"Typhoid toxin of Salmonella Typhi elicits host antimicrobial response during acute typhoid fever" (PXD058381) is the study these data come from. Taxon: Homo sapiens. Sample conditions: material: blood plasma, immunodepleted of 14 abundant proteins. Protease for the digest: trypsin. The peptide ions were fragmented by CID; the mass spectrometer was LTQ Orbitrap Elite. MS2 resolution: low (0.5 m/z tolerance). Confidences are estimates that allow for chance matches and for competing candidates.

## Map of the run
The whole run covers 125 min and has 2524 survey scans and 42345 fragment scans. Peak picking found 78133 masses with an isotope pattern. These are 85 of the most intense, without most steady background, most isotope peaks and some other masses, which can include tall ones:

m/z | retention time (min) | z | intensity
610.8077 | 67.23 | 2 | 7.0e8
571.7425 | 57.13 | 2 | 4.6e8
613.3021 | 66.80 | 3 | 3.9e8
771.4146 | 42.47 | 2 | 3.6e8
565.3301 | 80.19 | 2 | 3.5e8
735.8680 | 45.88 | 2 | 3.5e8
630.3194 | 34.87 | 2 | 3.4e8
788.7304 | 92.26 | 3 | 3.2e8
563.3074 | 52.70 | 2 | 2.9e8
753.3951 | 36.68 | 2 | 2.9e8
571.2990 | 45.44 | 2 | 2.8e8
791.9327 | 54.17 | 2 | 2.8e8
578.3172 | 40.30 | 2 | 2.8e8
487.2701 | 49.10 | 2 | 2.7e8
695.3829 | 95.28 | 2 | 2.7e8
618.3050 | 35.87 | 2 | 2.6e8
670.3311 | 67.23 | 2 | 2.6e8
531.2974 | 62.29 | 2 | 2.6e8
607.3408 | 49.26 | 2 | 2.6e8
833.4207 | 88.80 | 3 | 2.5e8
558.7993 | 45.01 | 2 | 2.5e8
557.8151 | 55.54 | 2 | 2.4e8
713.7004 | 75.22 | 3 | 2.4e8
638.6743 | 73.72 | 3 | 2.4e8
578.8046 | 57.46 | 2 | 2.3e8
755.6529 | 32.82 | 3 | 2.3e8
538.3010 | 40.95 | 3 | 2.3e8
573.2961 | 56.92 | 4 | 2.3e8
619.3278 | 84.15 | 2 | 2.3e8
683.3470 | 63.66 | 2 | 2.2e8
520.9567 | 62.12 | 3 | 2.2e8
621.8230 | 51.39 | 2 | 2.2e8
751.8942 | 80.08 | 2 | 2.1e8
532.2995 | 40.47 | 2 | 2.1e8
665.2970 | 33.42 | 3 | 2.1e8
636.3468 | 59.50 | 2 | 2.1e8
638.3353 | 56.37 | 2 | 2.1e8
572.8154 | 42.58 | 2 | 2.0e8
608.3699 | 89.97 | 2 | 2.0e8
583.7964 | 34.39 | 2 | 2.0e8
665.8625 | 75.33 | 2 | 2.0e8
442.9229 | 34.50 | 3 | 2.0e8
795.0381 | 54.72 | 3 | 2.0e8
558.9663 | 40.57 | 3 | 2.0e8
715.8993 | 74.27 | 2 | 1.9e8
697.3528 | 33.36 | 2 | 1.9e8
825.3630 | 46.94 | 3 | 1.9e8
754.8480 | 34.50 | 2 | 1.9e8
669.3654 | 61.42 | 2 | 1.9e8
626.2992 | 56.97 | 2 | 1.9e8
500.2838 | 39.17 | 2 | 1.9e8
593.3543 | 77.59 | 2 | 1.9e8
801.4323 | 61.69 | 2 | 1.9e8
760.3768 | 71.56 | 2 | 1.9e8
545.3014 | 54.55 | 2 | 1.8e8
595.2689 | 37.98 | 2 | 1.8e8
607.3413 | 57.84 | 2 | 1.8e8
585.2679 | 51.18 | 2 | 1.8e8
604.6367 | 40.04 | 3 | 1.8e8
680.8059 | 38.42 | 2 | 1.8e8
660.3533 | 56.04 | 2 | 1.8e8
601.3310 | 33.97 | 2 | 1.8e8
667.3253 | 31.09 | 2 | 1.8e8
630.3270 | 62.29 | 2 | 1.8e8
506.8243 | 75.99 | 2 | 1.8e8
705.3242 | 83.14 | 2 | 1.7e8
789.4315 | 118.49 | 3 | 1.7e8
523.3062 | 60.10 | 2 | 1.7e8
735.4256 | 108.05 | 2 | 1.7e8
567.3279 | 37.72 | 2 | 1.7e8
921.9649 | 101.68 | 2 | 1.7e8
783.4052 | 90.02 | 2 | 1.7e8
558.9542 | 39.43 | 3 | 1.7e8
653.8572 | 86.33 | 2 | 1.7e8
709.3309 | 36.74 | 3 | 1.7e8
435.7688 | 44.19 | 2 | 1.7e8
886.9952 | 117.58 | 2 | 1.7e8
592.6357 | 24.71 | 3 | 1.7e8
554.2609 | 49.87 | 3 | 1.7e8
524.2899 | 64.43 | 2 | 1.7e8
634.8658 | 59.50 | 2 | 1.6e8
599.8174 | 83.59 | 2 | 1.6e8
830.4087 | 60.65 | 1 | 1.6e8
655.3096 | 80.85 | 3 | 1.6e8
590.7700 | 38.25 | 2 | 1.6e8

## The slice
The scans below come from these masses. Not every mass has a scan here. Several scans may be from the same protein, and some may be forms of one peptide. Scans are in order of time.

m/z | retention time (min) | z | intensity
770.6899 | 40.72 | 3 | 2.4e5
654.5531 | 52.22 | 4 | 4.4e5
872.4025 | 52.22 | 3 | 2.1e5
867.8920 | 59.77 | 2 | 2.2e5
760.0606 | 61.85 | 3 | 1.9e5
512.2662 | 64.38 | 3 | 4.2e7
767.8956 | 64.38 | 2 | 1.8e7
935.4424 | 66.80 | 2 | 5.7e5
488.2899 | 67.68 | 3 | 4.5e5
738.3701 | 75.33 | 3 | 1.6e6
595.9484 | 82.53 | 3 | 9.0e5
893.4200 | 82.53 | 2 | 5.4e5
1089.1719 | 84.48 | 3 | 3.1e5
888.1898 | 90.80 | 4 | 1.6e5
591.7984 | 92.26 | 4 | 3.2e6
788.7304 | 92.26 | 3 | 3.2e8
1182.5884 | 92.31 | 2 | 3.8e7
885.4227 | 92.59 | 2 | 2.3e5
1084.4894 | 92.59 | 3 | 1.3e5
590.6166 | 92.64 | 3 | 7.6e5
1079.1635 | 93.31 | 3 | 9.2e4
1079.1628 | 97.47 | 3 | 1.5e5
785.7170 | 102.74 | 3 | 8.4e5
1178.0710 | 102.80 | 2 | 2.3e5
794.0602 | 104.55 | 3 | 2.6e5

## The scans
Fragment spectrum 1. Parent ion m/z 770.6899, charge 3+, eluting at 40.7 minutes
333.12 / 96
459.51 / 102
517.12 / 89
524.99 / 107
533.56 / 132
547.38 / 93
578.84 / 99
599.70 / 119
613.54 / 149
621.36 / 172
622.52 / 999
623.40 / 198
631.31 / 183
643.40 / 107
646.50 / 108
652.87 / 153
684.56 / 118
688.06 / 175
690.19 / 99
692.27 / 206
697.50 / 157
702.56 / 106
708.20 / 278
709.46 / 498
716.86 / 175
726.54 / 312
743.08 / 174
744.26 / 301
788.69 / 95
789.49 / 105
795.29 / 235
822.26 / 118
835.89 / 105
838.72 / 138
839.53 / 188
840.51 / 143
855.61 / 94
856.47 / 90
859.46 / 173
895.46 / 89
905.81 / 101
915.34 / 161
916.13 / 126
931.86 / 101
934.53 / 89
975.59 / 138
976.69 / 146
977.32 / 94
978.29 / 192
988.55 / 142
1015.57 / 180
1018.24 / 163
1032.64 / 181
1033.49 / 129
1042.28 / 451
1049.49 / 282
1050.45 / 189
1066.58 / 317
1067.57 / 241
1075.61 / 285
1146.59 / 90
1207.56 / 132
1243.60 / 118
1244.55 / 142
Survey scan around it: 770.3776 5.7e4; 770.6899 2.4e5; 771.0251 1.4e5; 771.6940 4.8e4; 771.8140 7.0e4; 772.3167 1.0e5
Proposed sequence: QGHPEN[Deamidated]RDMPASEDLQDLQK isolated at M+1 70%; Q[Deamidated]GHPENRDMPASEDLQDLQK isolated at M+1 10%; something else 20%
Source protein: Selenoprotein P (SELENOP, P49908), if the peptide is right
Explained peaks (best match): 631.31: y5 | 744.26: y6 | 859.46: y7 | 988.55: y8 | 1075.61: y9 | 1146.59: y10 | 1243.60: y11 | 622.52: y11++ | 688.06: y12++ | 1066.58: b9 | 1018.24: b18++ | 1049.49: b9-NH3 | 1050.45: b9-NH3 isotope | 1067.57: b9 isotope

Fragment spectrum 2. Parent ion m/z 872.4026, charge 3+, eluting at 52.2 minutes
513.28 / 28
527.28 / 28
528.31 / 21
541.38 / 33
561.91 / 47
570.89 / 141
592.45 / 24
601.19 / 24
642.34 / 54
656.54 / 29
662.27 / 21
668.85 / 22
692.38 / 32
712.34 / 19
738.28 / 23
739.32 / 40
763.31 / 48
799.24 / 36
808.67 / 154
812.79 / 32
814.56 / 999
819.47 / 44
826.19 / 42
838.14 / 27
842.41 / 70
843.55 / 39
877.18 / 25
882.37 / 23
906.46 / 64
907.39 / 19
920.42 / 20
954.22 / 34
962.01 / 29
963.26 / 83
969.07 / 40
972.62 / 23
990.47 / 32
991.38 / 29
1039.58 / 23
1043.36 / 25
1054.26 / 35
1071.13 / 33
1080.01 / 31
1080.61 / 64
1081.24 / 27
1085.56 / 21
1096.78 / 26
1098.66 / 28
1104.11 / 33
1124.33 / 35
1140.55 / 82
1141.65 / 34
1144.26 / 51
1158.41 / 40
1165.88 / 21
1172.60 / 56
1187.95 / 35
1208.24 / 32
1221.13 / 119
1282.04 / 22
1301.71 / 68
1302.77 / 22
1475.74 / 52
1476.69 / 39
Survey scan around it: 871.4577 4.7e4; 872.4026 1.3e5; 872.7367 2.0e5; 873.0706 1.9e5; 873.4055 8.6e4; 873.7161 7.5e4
Proposed sequence: SSPGGASFYHWGAAVPHSQGDALC[Carbamidomethyl]R 90%
Source protein: A disintegrin and metalloproteinase with thrombospondin motifs 13 (ADAMTS13, Q76LX8)
Explained peaks: 819.47: y7 | 906.46: y8 | 1140.55: y10 | 1080.01: y19++ | 1144.26: y21++ | 1172.60: y22++ | 1475.74: b15 | 570.89: y10++ or b17+++ | 808.67: y23-H2O+++ or b24-H2O+++ | 814.56: y23+++ or b24+++ | 963.26: y17++ or b19++ | 1221.13: y23++ or b24++ | 907.39: y8 isotope | 1141.65: y10 isotope | 1476.69: b15 isotope

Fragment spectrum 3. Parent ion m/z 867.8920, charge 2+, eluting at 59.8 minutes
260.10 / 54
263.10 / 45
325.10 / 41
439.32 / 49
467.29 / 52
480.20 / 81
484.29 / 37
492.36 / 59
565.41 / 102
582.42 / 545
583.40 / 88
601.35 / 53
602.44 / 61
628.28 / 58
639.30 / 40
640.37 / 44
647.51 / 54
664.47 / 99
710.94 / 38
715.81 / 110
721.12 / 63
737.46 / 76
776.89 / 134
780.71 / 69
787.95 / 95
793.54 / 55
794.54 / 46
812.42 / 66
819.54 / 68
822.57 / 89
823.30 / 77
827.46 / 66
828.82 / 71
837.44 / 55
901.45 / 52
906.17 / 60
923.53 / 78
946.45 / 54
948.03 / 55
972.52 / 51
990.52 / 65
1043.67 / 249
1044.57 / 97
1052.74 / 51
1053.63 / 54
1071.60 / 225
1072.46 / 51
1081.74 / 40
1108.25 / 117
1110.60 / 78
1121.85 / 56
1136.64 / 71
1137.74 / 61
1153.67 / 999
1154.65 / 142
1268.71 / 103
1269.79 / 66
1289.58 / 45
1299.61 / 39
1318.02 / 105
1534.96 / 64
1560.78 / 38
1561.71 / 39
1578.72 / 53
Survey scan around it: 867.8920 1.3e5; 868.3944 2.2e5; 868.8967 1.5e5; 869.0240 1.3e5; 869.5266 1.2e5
Proposed sequence: RYFDTEC[Carbamidomethyl]VPMNFR 99%
Source protein: Protein Z-dependent protease inhibitor (SERPINA10, Q9UK55)
Explained peaks: 664.47: y5 | 923.53: y7 | 1052.74: y8 | 1153.67: y9 | 1268.71: y10 | 1578.72: y12 | 467.29: b3 | 582.42: b4 | 812.42: b6 | 972.52: b7 | 1071.60: b8 | 1299.61: b10 | 647.51: y5-NH3 | 1136.64: y9-NH3 | 565.41: b4-NH3 | 1053.63: b8-H2O | 439.32: a3 | 1043.67: a8 | 583.40: b4 isotope | 1072.46: b8 isotope | 1137.74: y9-NH3 isotope | 1154.65: y9 isotope | 1269.79: y10 isotope

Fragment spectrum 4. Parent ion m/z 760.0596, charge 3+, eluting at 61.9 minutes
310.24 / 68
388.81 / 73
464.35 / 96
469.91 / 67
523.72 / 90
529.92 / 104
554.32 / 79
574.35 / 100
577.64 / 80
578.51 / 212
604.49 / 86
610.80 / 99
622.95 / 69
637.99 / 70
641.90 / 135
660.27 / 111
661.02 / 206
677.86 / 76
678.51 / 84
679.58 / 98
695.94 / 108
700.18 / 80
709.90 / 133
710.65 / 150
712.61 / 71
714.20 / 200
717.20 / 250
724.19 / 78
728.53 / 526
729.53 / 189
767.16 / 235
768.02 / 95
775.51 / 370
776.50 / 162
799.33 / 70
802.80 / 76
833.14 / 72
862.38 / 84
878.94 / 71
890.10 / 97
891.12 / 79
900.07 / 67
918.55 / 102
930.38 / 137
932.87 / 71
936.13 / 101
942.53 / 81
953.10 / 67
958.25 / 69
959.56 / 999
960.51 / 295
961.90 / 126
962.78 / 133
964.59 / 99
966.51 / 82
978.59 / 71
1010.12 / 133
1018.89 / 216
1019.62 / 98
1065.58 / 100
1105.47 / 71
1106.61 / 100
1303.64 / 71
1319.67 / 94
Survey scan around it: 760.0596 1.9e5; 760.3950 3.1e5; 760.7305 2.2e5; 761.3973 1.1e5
Proposed sequence: ELISERW[Oxidation]KNFPSPVDAAFR 70%; something else 30%
Source protein: Hemopexin (HPX, P02790), if the peptide is right
Explained peaks: 464.35: y4 | 678.51: y6 | 775.51: y7 | 862.38: y8 | 959.56: y9 | 1106.61: y10 | 610.80: y11++ | 918.55: y15++ | 961.90: y16++ | 641.90: y16+++ | 1018.89: y17++ | 679.58: y17+++ | 717.20: y18+++ | 728.53: b6 | 930.38: b7 | 529.92: b8++ | 1319.67: b10 | 767.16: y13-H2O++ | 953.10: y16-H2O++ | 660.27: b10++ or y6-H2O | 729.53: b6 isotope | 776.50: y7 isotope | 960.51: y9 isotope

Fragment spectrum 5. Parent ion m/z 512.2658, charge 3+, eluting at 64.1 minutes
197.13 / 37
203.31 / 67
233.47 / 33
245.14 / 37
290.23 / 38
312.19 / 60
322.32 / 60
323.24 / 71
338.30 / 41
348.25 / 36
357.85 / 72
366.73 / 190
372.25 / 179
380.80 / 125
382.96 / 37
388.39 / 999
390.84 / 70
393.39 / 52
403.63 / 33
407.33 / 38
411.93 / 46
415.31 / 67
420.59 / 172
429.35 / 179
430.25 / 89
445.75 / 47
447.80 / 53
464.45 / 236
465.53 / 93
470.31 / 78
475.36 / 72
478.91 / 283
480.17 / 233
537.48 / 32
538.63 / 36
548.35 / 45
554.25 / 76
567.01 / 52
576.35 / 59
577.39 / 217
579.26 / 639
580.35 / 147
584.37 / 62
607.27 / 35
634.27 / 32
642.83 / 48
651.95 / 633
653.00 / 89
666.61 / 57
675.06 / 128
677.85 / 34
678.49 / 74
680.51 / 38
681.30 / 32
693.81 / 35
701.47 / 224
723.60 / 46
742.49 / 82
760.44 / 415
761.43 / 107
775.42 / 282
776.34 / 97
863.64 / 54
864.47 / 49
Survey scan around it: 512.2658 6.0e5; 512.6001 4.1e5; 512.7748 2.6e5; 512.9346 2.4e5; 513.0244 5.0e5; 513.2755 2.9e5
Proposed sequence: WKNFPSPVDAAFR 99%
Source protein: Hemopexin (HPX, P02790)
Explained peaks: 322.32: y2 | 393.39: y3 | 464.45: y4 | 579.26: y5 | 678.49: y6 | 775.42: y7 | 388.39: y7++ | 480.17: y9++ | 675.06: y12++ | 576.35: b4 | 760.44: b6 | 380.80: b6++ | 478.91: b8++ | 742.49: b6-H2O | 429.35: b3 or b7++ | 465.53: y4 isotope | 580.35: y5 isotope | 761.43: b6 isotope | 776.34: y7 isotope

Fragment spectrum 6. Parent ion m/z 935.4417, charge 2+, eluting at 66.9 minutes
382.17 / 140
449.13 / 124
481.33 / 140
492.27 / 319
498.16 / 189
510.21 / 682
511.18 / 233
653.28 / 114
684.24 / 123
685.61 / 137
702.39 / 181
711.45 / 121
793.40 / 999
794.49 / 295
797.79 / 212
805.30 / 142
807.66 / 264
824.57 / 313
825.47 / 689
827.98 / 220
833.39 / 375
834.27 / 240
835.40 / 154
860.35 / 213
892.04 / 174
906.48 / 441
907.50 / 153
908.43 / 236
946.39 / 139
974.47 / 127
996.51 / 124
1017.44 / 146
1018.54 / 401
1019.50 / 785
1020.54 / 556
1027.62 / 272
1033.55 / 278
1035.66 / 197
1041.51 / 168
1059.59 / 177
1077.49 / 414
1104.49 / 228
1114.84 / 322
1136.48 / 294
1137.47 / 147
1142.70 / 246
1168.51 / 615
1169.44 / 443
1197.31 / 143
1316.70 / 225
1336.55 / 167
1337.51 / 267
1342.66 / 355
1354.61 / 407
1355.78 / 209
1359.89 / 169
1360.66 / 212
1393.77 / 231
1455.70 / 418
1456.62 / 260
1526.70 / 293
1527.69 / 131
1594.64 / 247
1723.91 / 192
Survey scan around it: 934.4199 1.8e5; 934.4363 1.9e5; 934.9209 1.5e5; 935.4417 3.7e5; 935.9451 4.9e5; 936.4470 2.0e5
Proposed sequence: no peptide assigned

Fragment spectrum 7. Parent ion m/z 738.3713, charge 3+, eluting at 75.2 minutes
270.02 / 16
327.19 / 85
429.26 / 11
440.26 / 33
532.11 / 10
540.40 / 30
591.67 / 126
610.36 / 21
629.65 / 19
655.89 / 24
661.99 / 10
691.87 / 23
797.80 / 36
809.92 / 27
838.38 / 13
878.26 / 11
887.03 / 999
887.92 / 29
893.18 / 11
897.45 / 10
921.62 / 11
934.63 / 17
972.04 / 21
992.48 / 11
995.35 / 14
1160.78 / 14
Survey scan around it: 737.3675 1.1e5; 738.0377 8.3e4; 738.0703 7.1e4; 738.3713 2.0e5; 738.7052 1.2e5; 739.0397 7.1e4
Proposed sequence: DPGIGVAGPPGPSGPPGDKGSPGSR 45%; something else 55%
Source protein: Collagen alpha-1(XXII) chain (COL22A1, Q8NFW1), if the peptide is right
Explained peaks: 887.03: y20++ | 440.26: b5 | 610.36: b7 | 591.67: y13-NH3++ or y20+++

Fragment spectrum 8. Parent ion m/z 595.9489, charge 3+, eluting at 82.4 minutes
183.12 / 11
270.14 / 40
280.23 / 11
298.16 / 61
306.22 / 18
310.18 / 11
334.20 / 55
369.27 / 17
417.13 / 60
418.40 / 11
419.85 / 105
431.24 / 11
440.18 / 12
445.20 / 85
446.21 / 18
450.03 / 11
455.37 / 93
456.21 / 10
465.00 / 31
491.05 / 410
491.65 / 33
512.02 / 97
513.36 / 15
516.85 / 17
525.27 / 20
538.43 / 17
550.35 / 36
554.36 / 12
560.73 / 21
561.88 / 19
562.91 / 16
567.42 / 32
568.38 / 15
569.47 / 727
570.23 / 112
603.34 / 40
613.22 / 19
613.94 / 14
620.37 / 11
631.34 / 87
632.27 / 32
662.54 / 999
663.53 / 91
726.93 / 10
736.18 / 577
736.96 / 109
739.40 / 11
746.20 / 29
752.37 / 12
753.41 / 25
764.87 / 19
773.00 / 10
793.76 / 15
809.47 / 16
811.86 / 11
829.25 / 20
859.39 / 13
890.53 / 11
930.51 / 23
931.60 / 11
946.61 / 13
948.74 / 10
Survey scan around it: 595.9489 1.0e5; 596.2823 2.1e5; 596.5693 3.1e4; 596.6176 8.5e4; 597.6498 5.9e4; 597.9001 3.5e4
Proposed sequence: EWFWDLATGTM[Oxidation]KER 99%
Source protein: Hemopexin (HPX, P02790)
Explained peaks: 419.85: y7++ | 455.37: y8++ | 512.02: y9++ | 569.47: y10++ | 662.54: y11++ | 736.18: y12++ | 491.05: y12+++ | 829.25: y13++ | 445.20: b3-H2O | 631.34: b4-H2O | 746.20: b5-H2O | 930.51: b7-H2O | 446.21: b3-H2O isotope | 632.27: b4-H2O isotope | 931.60: b7-H2O isotope

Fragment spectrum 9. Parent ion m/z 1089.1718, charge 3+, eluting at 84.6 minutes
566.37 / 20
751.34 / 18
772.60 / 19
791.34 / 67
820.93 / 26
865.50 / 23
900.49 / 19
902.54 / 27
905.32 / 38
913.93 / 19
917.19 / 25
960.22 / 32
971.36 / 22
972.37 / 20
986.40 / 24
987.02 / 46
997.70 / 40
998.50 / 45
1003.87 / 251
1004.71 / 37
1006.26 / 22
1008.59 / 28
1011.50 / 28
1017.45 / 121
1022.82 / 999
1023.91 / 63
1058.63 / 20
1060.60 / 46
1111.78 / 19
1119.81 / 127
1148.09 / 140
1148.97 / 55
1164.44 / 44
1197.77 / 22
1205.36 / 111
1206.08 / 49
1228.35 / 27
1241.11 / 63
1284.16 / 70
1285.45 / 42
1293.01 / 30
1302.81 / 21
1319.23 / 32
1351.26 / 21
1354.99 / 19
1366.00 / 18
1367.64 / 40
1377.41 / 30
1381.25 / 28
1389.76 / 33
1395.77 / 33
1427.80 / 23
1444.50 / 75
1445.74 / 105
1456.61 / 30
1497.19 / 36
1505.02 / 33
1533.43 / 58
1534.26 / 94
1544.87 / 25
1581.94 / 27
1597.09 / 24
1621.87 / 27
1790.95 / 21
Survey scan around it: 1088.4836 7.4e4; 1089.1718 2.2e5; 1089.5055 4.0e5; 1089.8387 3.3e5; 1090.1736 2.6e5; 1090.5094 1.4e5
Proposed sequence: SLGPN[Ammonia-loss]SC[Carbamidomethyl]SANGPGLYLIHGPNLYC[Carbamidomethyl]YSDVEK 35%; something else 65%
Source protein: Hemopexin (HPX, P02790), if the peptide is right
Explained peaks: 1444.50: y12 | 791.34: y13++ | 1119.81: y19++ | 1148.09: y20++ | 1205.36: y21++ | 1284.16: y23++ | 1003.87: y27+++ | 1533.43: y28++ | 1022.82: y28+++ | 971.36: b10 | 1445.74: b27++ | 1164.44: b13-H2O

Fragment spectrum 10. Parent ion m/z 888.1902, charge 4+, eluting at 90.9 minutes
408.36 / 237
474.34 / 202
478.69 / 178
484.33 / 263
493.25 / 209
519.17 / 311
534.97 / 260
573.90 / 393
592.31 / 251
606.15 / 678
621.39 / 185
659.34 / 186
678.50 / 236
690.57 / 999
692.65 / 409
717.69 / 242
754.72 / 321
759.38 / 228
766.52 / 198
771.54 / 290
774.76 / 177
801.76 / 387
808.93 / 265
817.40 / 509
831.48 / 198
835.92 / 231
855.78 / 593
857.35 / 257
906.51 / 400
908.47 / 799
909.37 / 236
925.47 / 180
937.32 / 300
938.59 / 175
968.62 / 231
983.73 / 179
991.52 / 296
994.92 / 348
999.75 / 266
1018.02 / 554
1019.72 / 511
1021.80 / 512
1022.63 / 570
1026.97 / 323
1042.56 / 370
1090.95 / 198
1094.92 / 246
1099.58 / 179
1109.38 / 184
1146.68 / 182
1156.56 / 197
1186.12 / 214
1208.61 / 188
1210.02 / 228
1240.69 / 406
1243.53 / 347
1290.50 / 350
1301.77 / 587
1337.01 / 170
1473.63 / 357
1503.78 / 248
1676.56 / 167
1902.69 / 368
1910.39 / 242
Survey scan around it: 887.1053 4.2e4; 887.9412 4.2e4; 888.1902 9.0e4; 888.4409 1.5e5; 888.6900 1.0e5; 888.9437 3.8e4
Proposed sequence: DTAPMDNTFLMVKPNGPGFTGGGFPLRSTKM[Oxidation]TF isolated at M+1 20%; DTAPMDNTFLMVKPNGP[Oxidation]GFTGGGFPLRSTKMTF isolated at M+1 20%; GLNLTEDTYKPRIYTSPTWSAFVTDSSWSAR 15%; something else 45%
Source protein: Cilia- and flagella-associated protein 58 (CFAP58, Q5T655), if the peptide is right
Explained peaks (best match): 999.75: y8 | 1243.53: y10 | 937.32: y18++ | 994.92: y19++ | 1156.56: y22++ | 771.54: y22+++ | 1094.92: b31+++ | 906.51: b17-H2O++

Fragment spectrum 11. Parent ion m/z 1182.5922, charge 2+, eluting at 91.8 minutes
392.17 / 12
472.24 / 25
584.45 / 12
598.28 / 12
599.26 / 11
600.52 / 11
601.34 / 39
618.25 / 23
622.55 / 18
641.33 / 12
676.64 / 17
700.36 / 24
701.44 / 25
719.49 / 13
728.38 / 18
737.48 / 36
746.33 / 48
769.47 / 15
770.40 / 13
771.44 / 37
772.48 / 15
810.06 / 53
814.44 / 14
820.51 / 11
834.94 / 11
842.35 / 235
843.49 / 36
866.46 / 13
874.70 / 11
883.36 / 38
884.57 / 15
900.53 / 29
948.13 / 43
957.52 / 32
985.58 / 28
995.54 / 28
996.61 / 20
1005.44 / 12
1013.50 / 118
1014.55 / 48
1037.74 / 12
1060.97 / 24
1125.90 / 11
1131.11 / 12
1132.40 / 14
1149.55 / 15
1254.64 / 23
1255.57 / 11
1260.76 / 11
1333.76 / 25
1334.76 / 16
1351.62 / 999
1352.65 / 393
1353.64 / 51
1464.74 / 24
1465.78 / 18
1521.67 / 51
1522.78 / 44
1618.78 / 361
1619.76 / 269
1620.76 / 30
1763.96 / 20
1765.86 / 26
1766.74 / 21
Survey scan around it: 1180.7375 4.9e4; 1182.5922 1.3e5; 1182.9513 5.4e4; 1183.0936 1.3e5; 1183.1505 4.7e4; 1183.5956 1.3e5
Proposed sequence: LLQDEFPGIPSPLDAAVEC[Carbamidomethyl]HR 99%
Source protein: Hemopexin (HPX, P02790)
Explained peaks: 472.24: y3 | 601.34: y4 | 700.36: y5 | 771.44: y6 | 842.35: y7 | 957.52: y8 | 1254.64: y11 | 1351.62: y12 | 1464.74: y13 | 1521.67: y14 | 1618.78: y15 | 810.06: y15++ | 1765.86: y16 | 948.13: y17++ | 746.33: b6 | 900.53: b8 | 1013.50: b9 | 1522.78: b14 | 1763.96: b17 | 1333.76: y12-H2O | 728.38: b6-H2O | 883.36: b8-NH3 | 995.54: b9-H2O | 985.58: a9 | 772.48: y6 isotope | 1014.55: b9 isotope | 1255.57: y11 isotope | 1334.76: y12-H2O isotope | 1352.65: y12 isotope | 1465.78: y13 isotope | 1619.76: y15 isotope | 1766.74: y16 isotope

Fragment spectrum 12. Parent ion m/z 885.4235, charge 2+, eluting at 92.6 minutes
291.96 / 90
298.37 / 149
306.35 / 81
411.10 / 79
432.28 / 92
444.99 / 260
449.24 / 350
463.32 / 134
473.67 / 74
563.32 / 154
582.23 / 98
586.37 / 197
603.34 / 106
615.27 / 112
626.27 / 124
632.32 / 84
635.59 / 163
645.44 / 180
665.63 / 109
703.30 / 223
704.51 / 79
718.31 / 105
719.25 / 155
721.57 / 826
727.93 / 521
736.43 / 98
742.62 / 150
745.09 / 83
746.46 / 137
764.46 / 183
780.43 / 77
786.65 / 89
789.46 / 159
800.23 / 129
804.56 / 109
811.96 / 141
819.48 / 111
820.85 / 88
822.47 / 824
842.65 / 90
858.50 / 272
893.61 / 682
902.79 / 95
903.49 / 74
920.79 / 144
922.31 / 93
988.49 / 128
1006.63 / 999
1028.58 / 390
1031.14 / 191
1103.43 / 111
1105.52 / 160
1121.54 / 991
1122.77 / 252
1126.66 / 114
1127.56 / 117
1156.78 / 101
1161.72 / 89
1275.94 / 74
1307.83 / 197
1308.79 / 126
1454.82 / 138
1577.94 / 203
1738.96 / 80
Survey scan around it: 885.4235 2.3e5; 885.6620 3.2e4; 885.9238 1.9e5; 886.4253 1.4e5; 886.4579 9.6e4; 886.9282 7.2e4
Proposed sequence: EWFWDLATGTMKER 99%
Source protein: Hemopexin (HPX, P02790)
Explained peaks: 432.28: y3 | 563.32: y4 | 721.57: y6 | 822.47: y7 | 893.61: y8 | 1006.63: y9 | 1121.54: y10 | 1307.83: y11 | 1454.82: y12 | 727.93: y12++ | 463.32: b3 | 764.46: b5 | 804.56: y7-H2O | 298.37: b2-H2O | 746.46: b5-H2O | 1577.94: b13-H2O | 736.43: a5 | 1308.79: y11 isotope

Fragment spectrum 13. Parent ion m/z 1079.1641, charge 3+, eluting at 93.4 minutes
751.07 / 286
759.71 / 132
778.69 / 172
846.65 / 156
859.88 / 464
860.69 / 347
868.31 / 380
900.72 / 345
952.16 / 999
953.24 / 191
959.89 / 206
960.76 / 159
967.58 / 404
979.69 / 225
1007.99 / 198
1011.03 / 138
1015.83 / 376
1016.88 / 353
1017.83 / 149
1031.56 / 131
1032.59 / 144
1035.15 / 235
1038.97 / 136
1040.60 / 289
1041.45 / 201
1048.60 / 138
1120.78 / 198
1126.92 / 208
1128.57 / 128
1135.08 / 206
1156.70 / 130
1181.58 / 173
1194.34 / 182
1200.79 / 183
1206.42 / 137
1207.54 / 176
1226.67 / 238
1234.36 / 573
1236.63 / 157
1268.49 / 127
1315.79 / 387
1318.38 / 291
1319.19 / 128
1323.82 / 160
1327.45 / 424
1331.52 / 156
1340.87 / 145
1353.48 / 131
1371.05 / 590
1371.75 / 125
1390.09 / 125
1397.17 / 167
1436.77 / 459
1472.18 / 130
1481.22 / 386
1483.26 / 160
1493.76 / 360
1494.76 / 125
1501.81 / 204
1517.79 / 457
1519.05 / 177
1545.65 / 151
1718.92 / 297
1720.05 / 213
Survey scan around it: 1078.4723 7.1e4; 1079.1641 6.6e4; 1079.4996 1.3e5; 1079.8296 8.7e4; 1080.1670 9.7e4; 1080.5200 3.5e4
Proposed sequence: DGWHSWPIAHQW[Oxidation]PQGPSAVDAAFSWEEK 15%; DGWHSWPIAH[Oxidation]QWPQGPSAVDAAFSWEEK 5%; DGWHSWP[Oxidation]IAHQWPQGPSAVDAAFSWEEK 5%; something else 75%
Localization is not certain.
Source protein: Hemopexin (HPX, P02790), if the peptide is right
Explained peaks (best match): 967.58: y8 | 1181.58: y10 | 1436.77: y13 | 1493.76: y14 | 1718.92: y16 | 859.88: y16++ | 1234.36: y22++ | 1327.45: y23++ | 1371.05: y24++ | 979.69: b8 | 1315.79: b11 | 1517.79: b12 | 759.71: b12++ | 900.72: b15++ | 1135.08: b20++ | 1206.42: b22++ | 1318.38: y23-H2O++ | 1032.59: b9-H2O | 1494.76: y14 isotope | 1720.05: y16 isotope

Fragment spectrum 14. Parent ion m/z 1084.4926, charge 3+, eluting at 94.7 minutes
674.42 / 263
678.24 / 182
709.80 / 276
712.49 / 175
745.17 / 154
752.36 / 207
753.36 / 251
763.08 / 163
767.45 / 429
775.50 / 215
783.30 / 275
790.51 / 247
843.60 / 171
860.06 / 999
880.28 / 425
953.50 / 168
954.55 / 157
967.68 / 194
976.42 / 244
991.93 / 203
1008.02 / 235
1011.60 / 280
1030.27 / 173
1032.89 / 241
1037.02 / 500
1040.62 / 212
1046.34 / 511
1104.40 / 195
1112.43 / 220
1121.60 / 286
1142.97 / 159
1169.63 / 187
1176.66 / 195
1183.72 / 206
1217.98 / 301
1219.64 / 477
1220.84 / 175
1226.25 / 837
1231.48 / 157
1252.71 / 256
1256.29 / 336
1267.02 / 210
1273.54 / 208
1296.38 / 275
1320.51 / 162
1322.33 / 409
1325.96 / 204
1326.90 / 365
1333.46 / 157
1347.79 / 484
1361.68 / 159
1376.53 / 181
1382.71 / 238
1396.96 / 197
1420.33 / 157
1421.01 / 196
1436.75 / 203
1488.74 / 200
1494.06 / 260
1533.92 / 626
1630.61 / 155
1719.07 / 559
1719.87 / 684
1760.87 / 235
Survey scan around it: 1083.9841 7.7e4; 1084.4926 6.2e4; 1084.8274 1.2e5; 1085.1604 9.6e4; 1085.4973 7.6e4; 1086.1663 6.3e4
Proposed sequence: DGW[Dioxidation]HSWPIAHQWPQGPSAVDAAFSWEEK 20%; DGWHSW[Dioxidation]PIAHQWPQGPSAVDAAFSWEEK 20%; something else 60%
Localization is not certain.
Source protein: Hemopexin (HPX, P02790), if the peptide is right
Explained peaks (best match): 967.68: y8 | 1252.71: y11 | 1436.75: y13 | 1494.06: y14 | 1719.07: y16 | 860.06: y16++ | 1226.25: y22++ | 1046.34: y27+++ | 1011.60: b8 | 1219.64: b10 | 1347.79: b11 | 674.42: b11++ | 1533.92: b12 | 767.45: b12++ | 1488.74: b26++ | 1322.33: b24-H2O++ | 1220.84: b10 isotope | 1719.87: y16 isotope

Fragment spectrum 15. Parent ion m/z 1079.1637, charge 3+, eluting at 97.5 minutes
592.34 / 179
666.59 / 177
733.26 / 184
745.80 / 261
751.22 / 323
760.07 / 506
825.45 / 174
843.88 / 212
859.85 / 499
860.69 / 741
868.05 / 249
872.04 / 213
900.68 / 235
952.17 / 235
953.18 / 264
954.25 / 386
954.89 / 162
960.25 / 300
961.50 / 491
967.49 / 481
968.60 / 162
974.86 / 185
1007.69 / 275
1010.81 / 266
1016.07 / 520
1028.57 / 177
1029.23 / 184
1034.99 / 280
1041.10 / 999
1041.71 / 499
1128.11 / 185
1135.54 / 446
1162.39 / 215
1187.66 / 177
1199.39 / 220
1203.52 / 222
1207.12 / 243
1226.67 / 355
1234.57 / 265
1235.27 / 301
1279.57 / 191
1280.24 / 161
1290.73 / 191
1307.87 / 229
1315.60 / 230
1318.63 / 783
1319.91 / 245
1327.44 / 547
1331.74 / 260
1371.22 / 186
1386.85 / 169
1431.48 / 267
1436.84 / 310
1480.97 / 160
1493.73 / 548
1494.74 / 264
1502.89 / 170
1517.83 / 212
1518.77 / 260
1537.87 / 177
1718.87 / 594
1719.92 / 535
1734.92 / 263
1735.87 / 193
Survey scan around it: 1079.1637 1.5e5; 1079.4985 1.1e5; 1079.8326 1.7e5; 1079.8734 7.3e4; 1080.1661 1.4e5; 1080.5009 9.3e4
Proposed sequence: DGWHSWPIAHQW[Oxidation]PQGPSAVDAAFSWEEK 15%; DGWHSW[Oxidation]PIAHQWPQGPSAVDAAFSWEEK 5%; DGWHSWPIAH[Oxidation]QWPQGPSAVDAAFSWEEK 5%; DGWHSWP[Oxidation]IAHQWPQGPSAVDAAFSWEEK 5%; something else 70%
Localization is not certain.
Source protein: Hemopexin (HPX, P02790), if the peptide is right
Explained peaks (best match): 825.45: y6 | 967.49: y8 | 1436.84: y13 | 1493.73: y14 | 1718.87: y16 | 859.85: y16++ | 1327.44: y23++ | 1041.10: y27+++ | 1187.66: b10 | 1315.60: b11 | 1517.83: b12 | 872.04: b14++ | 900.68: b15++ | 1279.57: b23++ | 1480.97: b26++ | 952.17: y17-H2O++ | 1234.57: y11-H2O or y22++ | 968.60: y8 isotope | 1494.74: y14 isotope | 1719.92: y16 isotope

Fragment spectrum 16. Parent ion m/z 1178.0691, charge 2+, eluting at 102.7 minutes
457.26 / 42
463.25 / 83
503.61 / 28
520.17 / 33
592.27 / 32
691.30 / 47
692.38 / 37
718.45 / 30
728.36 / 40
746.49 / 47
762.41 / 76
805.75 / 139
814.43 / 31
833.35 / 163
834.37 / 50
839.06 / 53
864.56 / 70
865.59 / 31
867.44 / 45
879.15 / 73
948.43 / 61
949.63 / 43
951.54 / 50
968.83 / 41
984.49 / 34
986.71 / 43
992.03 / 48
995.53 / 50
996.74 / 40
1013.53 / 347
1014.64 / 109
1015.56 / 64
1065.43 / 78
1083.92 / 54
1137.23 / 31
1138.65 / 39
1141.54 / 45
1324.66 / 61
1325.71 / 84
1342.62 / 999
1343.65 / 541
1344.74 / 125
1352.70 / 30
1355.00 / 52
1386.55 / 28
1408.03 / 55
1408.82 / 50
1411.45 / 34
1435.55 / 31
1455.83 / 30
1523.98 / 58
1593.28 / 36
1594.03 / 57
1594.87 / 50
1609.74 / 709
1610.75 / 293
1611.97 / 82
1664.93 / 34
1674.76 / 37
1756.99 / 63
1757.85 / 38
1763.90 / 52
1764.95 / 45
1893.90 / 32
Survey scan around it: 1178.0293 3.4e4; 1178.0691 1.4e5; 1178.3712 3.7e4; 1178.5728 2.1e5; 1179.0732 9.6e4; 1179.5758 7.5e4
Against scan 11, this peptide measures about 9.05 Da lighter. Shared peaks include that scan's b6, b9 and b17. Moved by the same mass: that scan's y3 to 463.25, y4 to 592.27, y5 to 691.30, y6 to 762.41, y7 to 833.35.
Proposed sequence: LLQDEFPGIPSPLDAAVEC[Trioxidation]HR 85%; something else 15%
Source protein: Hemopexin (HPX, P02790)
Explained peaks: 463.25: y3 | 592.27: y4 | 691.30: y5 | 762.41: y6 | 833.35: y7 | 948.43: y8 | 1342.62: y12 | 1455.83: y13 | 1609.74: y15 | 805.75: y15++ | 1756.99: y16 | 879.15: y16++ | 746.49: b6 | 1013.53: b9 | 1594.03: b15 | 1664.93: b16 | 1763.90: b17 | 1141.54: y10-NH3 | 1324.66: y12-H2O | 1325.71: y12-NH3 | 995.53: b9-H2O | 718.45: a6 | 834.37: y7 isotope | 1014.64: b9 isotope | 1343.65: y12 isotope | 1594.87: b15 isotope | 1610.75: y15 isotope | 1757.85: y16 isotope | 1764.95: b17 isotope

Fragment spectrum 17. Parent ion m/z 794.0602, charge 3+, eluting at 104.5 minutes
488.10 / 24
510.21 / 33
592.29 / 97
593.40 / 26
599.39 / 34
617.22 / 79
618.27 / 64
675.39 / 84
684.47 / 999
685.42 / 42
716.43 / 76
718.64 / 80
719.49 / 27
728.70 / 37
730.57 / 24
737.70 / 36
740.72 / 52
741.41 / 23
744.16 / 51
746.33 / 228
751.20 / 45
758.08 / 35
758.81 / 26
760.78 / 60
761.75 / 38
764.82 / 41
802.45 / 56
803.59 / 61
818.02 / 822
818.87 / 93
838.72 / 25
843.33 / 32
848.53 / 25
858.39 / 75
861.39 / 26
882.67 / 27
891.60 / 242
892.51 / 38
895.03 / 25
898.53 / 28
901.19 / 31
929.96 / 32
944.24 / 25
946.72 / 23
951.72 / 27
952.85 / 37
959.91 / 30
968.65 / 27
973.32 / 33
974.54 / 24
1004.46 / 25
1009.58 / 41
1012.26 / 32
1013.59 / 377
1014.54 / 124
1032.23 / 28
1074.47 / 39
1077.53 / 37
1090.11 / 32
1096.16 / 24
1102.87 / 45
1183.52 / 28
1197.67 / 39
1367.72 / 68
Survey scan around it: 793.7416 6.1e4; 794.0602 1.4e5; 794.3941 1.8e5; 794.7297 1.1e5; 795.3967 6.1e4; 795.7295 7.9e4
Against scan 11, this peptide measures about 15.99 Da heavier. The peaks in common include scan 11's b6. Moved by the same mass: that scan's y3 to 488.10, y4 to 617.22, y5 to 716.43, y7 to 858.39, y8 to 973.32.
Proposed sequence: LLQDEFPGIPSPLDAAVEC[Carbamidomethyl]H[Oxidation]R 75%; something else 25%
Source protein: Hemopexin (HPX, P02790), if the peptide is right
Explained peaks: 488.10: y3 | 617.22: y4 | 716.43: y5 | 858.39: y7 | 973.32: y8 | 1183.52: y10 | 592.29: y10++ | 1367.72: y12 | 684.47: y12++ | 818.02: y15++ | 891.60: y16++ | 1077.53: y19++ | 746.33: b6 | 843.33: b7 | 1197.67: b11 | 675.39: y12-H2O++ | 718.64: y19+++ or a6 | 1013.59: b9 or y18++

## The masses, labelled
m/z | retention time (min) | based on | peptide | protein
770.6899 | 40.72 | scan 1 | QGHPEN[Deamidated]RDMPASEDLQDLQK isolated at M+1 (uncertain) | SELENOP, if the peptide is right
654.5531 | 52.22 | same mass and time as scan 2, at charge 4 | SSPGGASFYHWGAAVPHSQGDALC[Carbamidomethyl]R | ADAMTS13
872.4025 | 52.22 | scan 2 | SSPGGASFYHWGAAVPHSQGDALC[Carbamidomethyl]R | ADAMTS13
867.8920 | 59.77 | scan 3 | RYFDTEC[Carbamidomethyl]VPMNFR | SERPINA10
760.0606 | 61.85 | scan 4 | ELISERW[Oxidation]KNFPSPVDAAFR (uncertain) | HPX, if the peptide is right
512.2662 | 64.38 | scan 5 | WKNFPSPVDAAFR | HPX
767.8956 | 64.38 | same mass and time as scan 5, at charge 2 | WKNFPSPVDAAFR | HPX
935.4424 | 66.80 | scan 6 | unknown | -
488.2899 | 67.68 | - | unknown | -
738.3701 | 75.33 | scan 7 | DPGIGVAGPPGPSGPPGDKGSPGSR (only a guess) | COL22A1, if the peptide is right
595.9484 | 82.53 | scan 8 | EWFWDLATGTM[Oxidation]KER | HPX
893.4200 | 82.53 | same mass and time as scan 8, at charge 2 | EWFWDLATGTM[Oxidation]KER | HPX
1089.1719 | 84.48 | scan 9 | SLGPN[Ammonia-loss]SC[Carbamidomethyl]SANGPGLYLIHGPNLYC[Carbamidomethyl]YSDVEK (only a guess) | HPX, if the peptide is right
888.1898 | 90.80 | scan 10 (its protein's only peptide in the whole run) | DTAPMDNTFLMVKPNGPGFTGGGFPLRSTKM[Oxidation]TF isolated at M+1 (only a guess) | CFAP58, if the peptide is right (rests on one peptide)
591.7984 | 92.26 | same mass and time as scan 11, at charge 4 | LLQDEFPGIPSPLDAAVEC[Carbamidomethyl]HR | HPX
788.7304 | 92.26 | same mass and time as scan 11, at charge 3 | LLQDEFPGIPSPLDAAVEC[Carbamidomethyl]HR | HPX
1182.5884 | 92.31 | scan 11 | LLQDEFPGIPSPLDAAVEC[Carbamidomethyl]HR | HPX
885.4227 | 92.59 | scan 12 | EWFWDLATGTMKER | HPX
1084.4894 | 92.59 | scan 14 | DGW[Dioxidation]HSWPIAHQWPQGPSAVDAAFSWEEK (only a guess) | HPX, if the peptide is right
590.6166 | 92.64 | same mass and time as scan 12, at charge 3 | EWFWDLATGTMKER | HPX
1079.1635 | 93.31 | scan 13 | DGWHSWPIAHQW[Oxidation]PQGPSAVDAAFSWEEK (only a guess) | HPX, if the peptide is right
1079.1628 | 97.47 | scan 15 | DGWHSWPIAHQW[Oxidation]PQGPSAVDAAFSWEEK (only a guess) | HPX, if the peptide is right
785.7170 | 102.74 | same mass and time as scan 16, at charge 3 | LLQDEFPGIPSPLDAAVEC[Trioxidation]HR | HPX
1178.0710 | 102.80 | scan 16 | LLQDEFPGIPSPLDAAVEC[Trioxidation]HR | HPX
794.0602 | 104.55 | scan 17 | LLQDEFPGIPSPLDAAVEC[Carbamidomethyl]H[Oxidation]R (uncertain) | HPX, if the peptide is right

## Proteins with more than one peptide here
- Scans 5, 8, 11, 12 and 16: 3 peptides of Hemopexin (HPX, P02790). These scans cover residues 90-102, 131-151 and 167-180 of its 462 residues. Scans 4, 9, 13, 14, 15 and 17 may belong here too.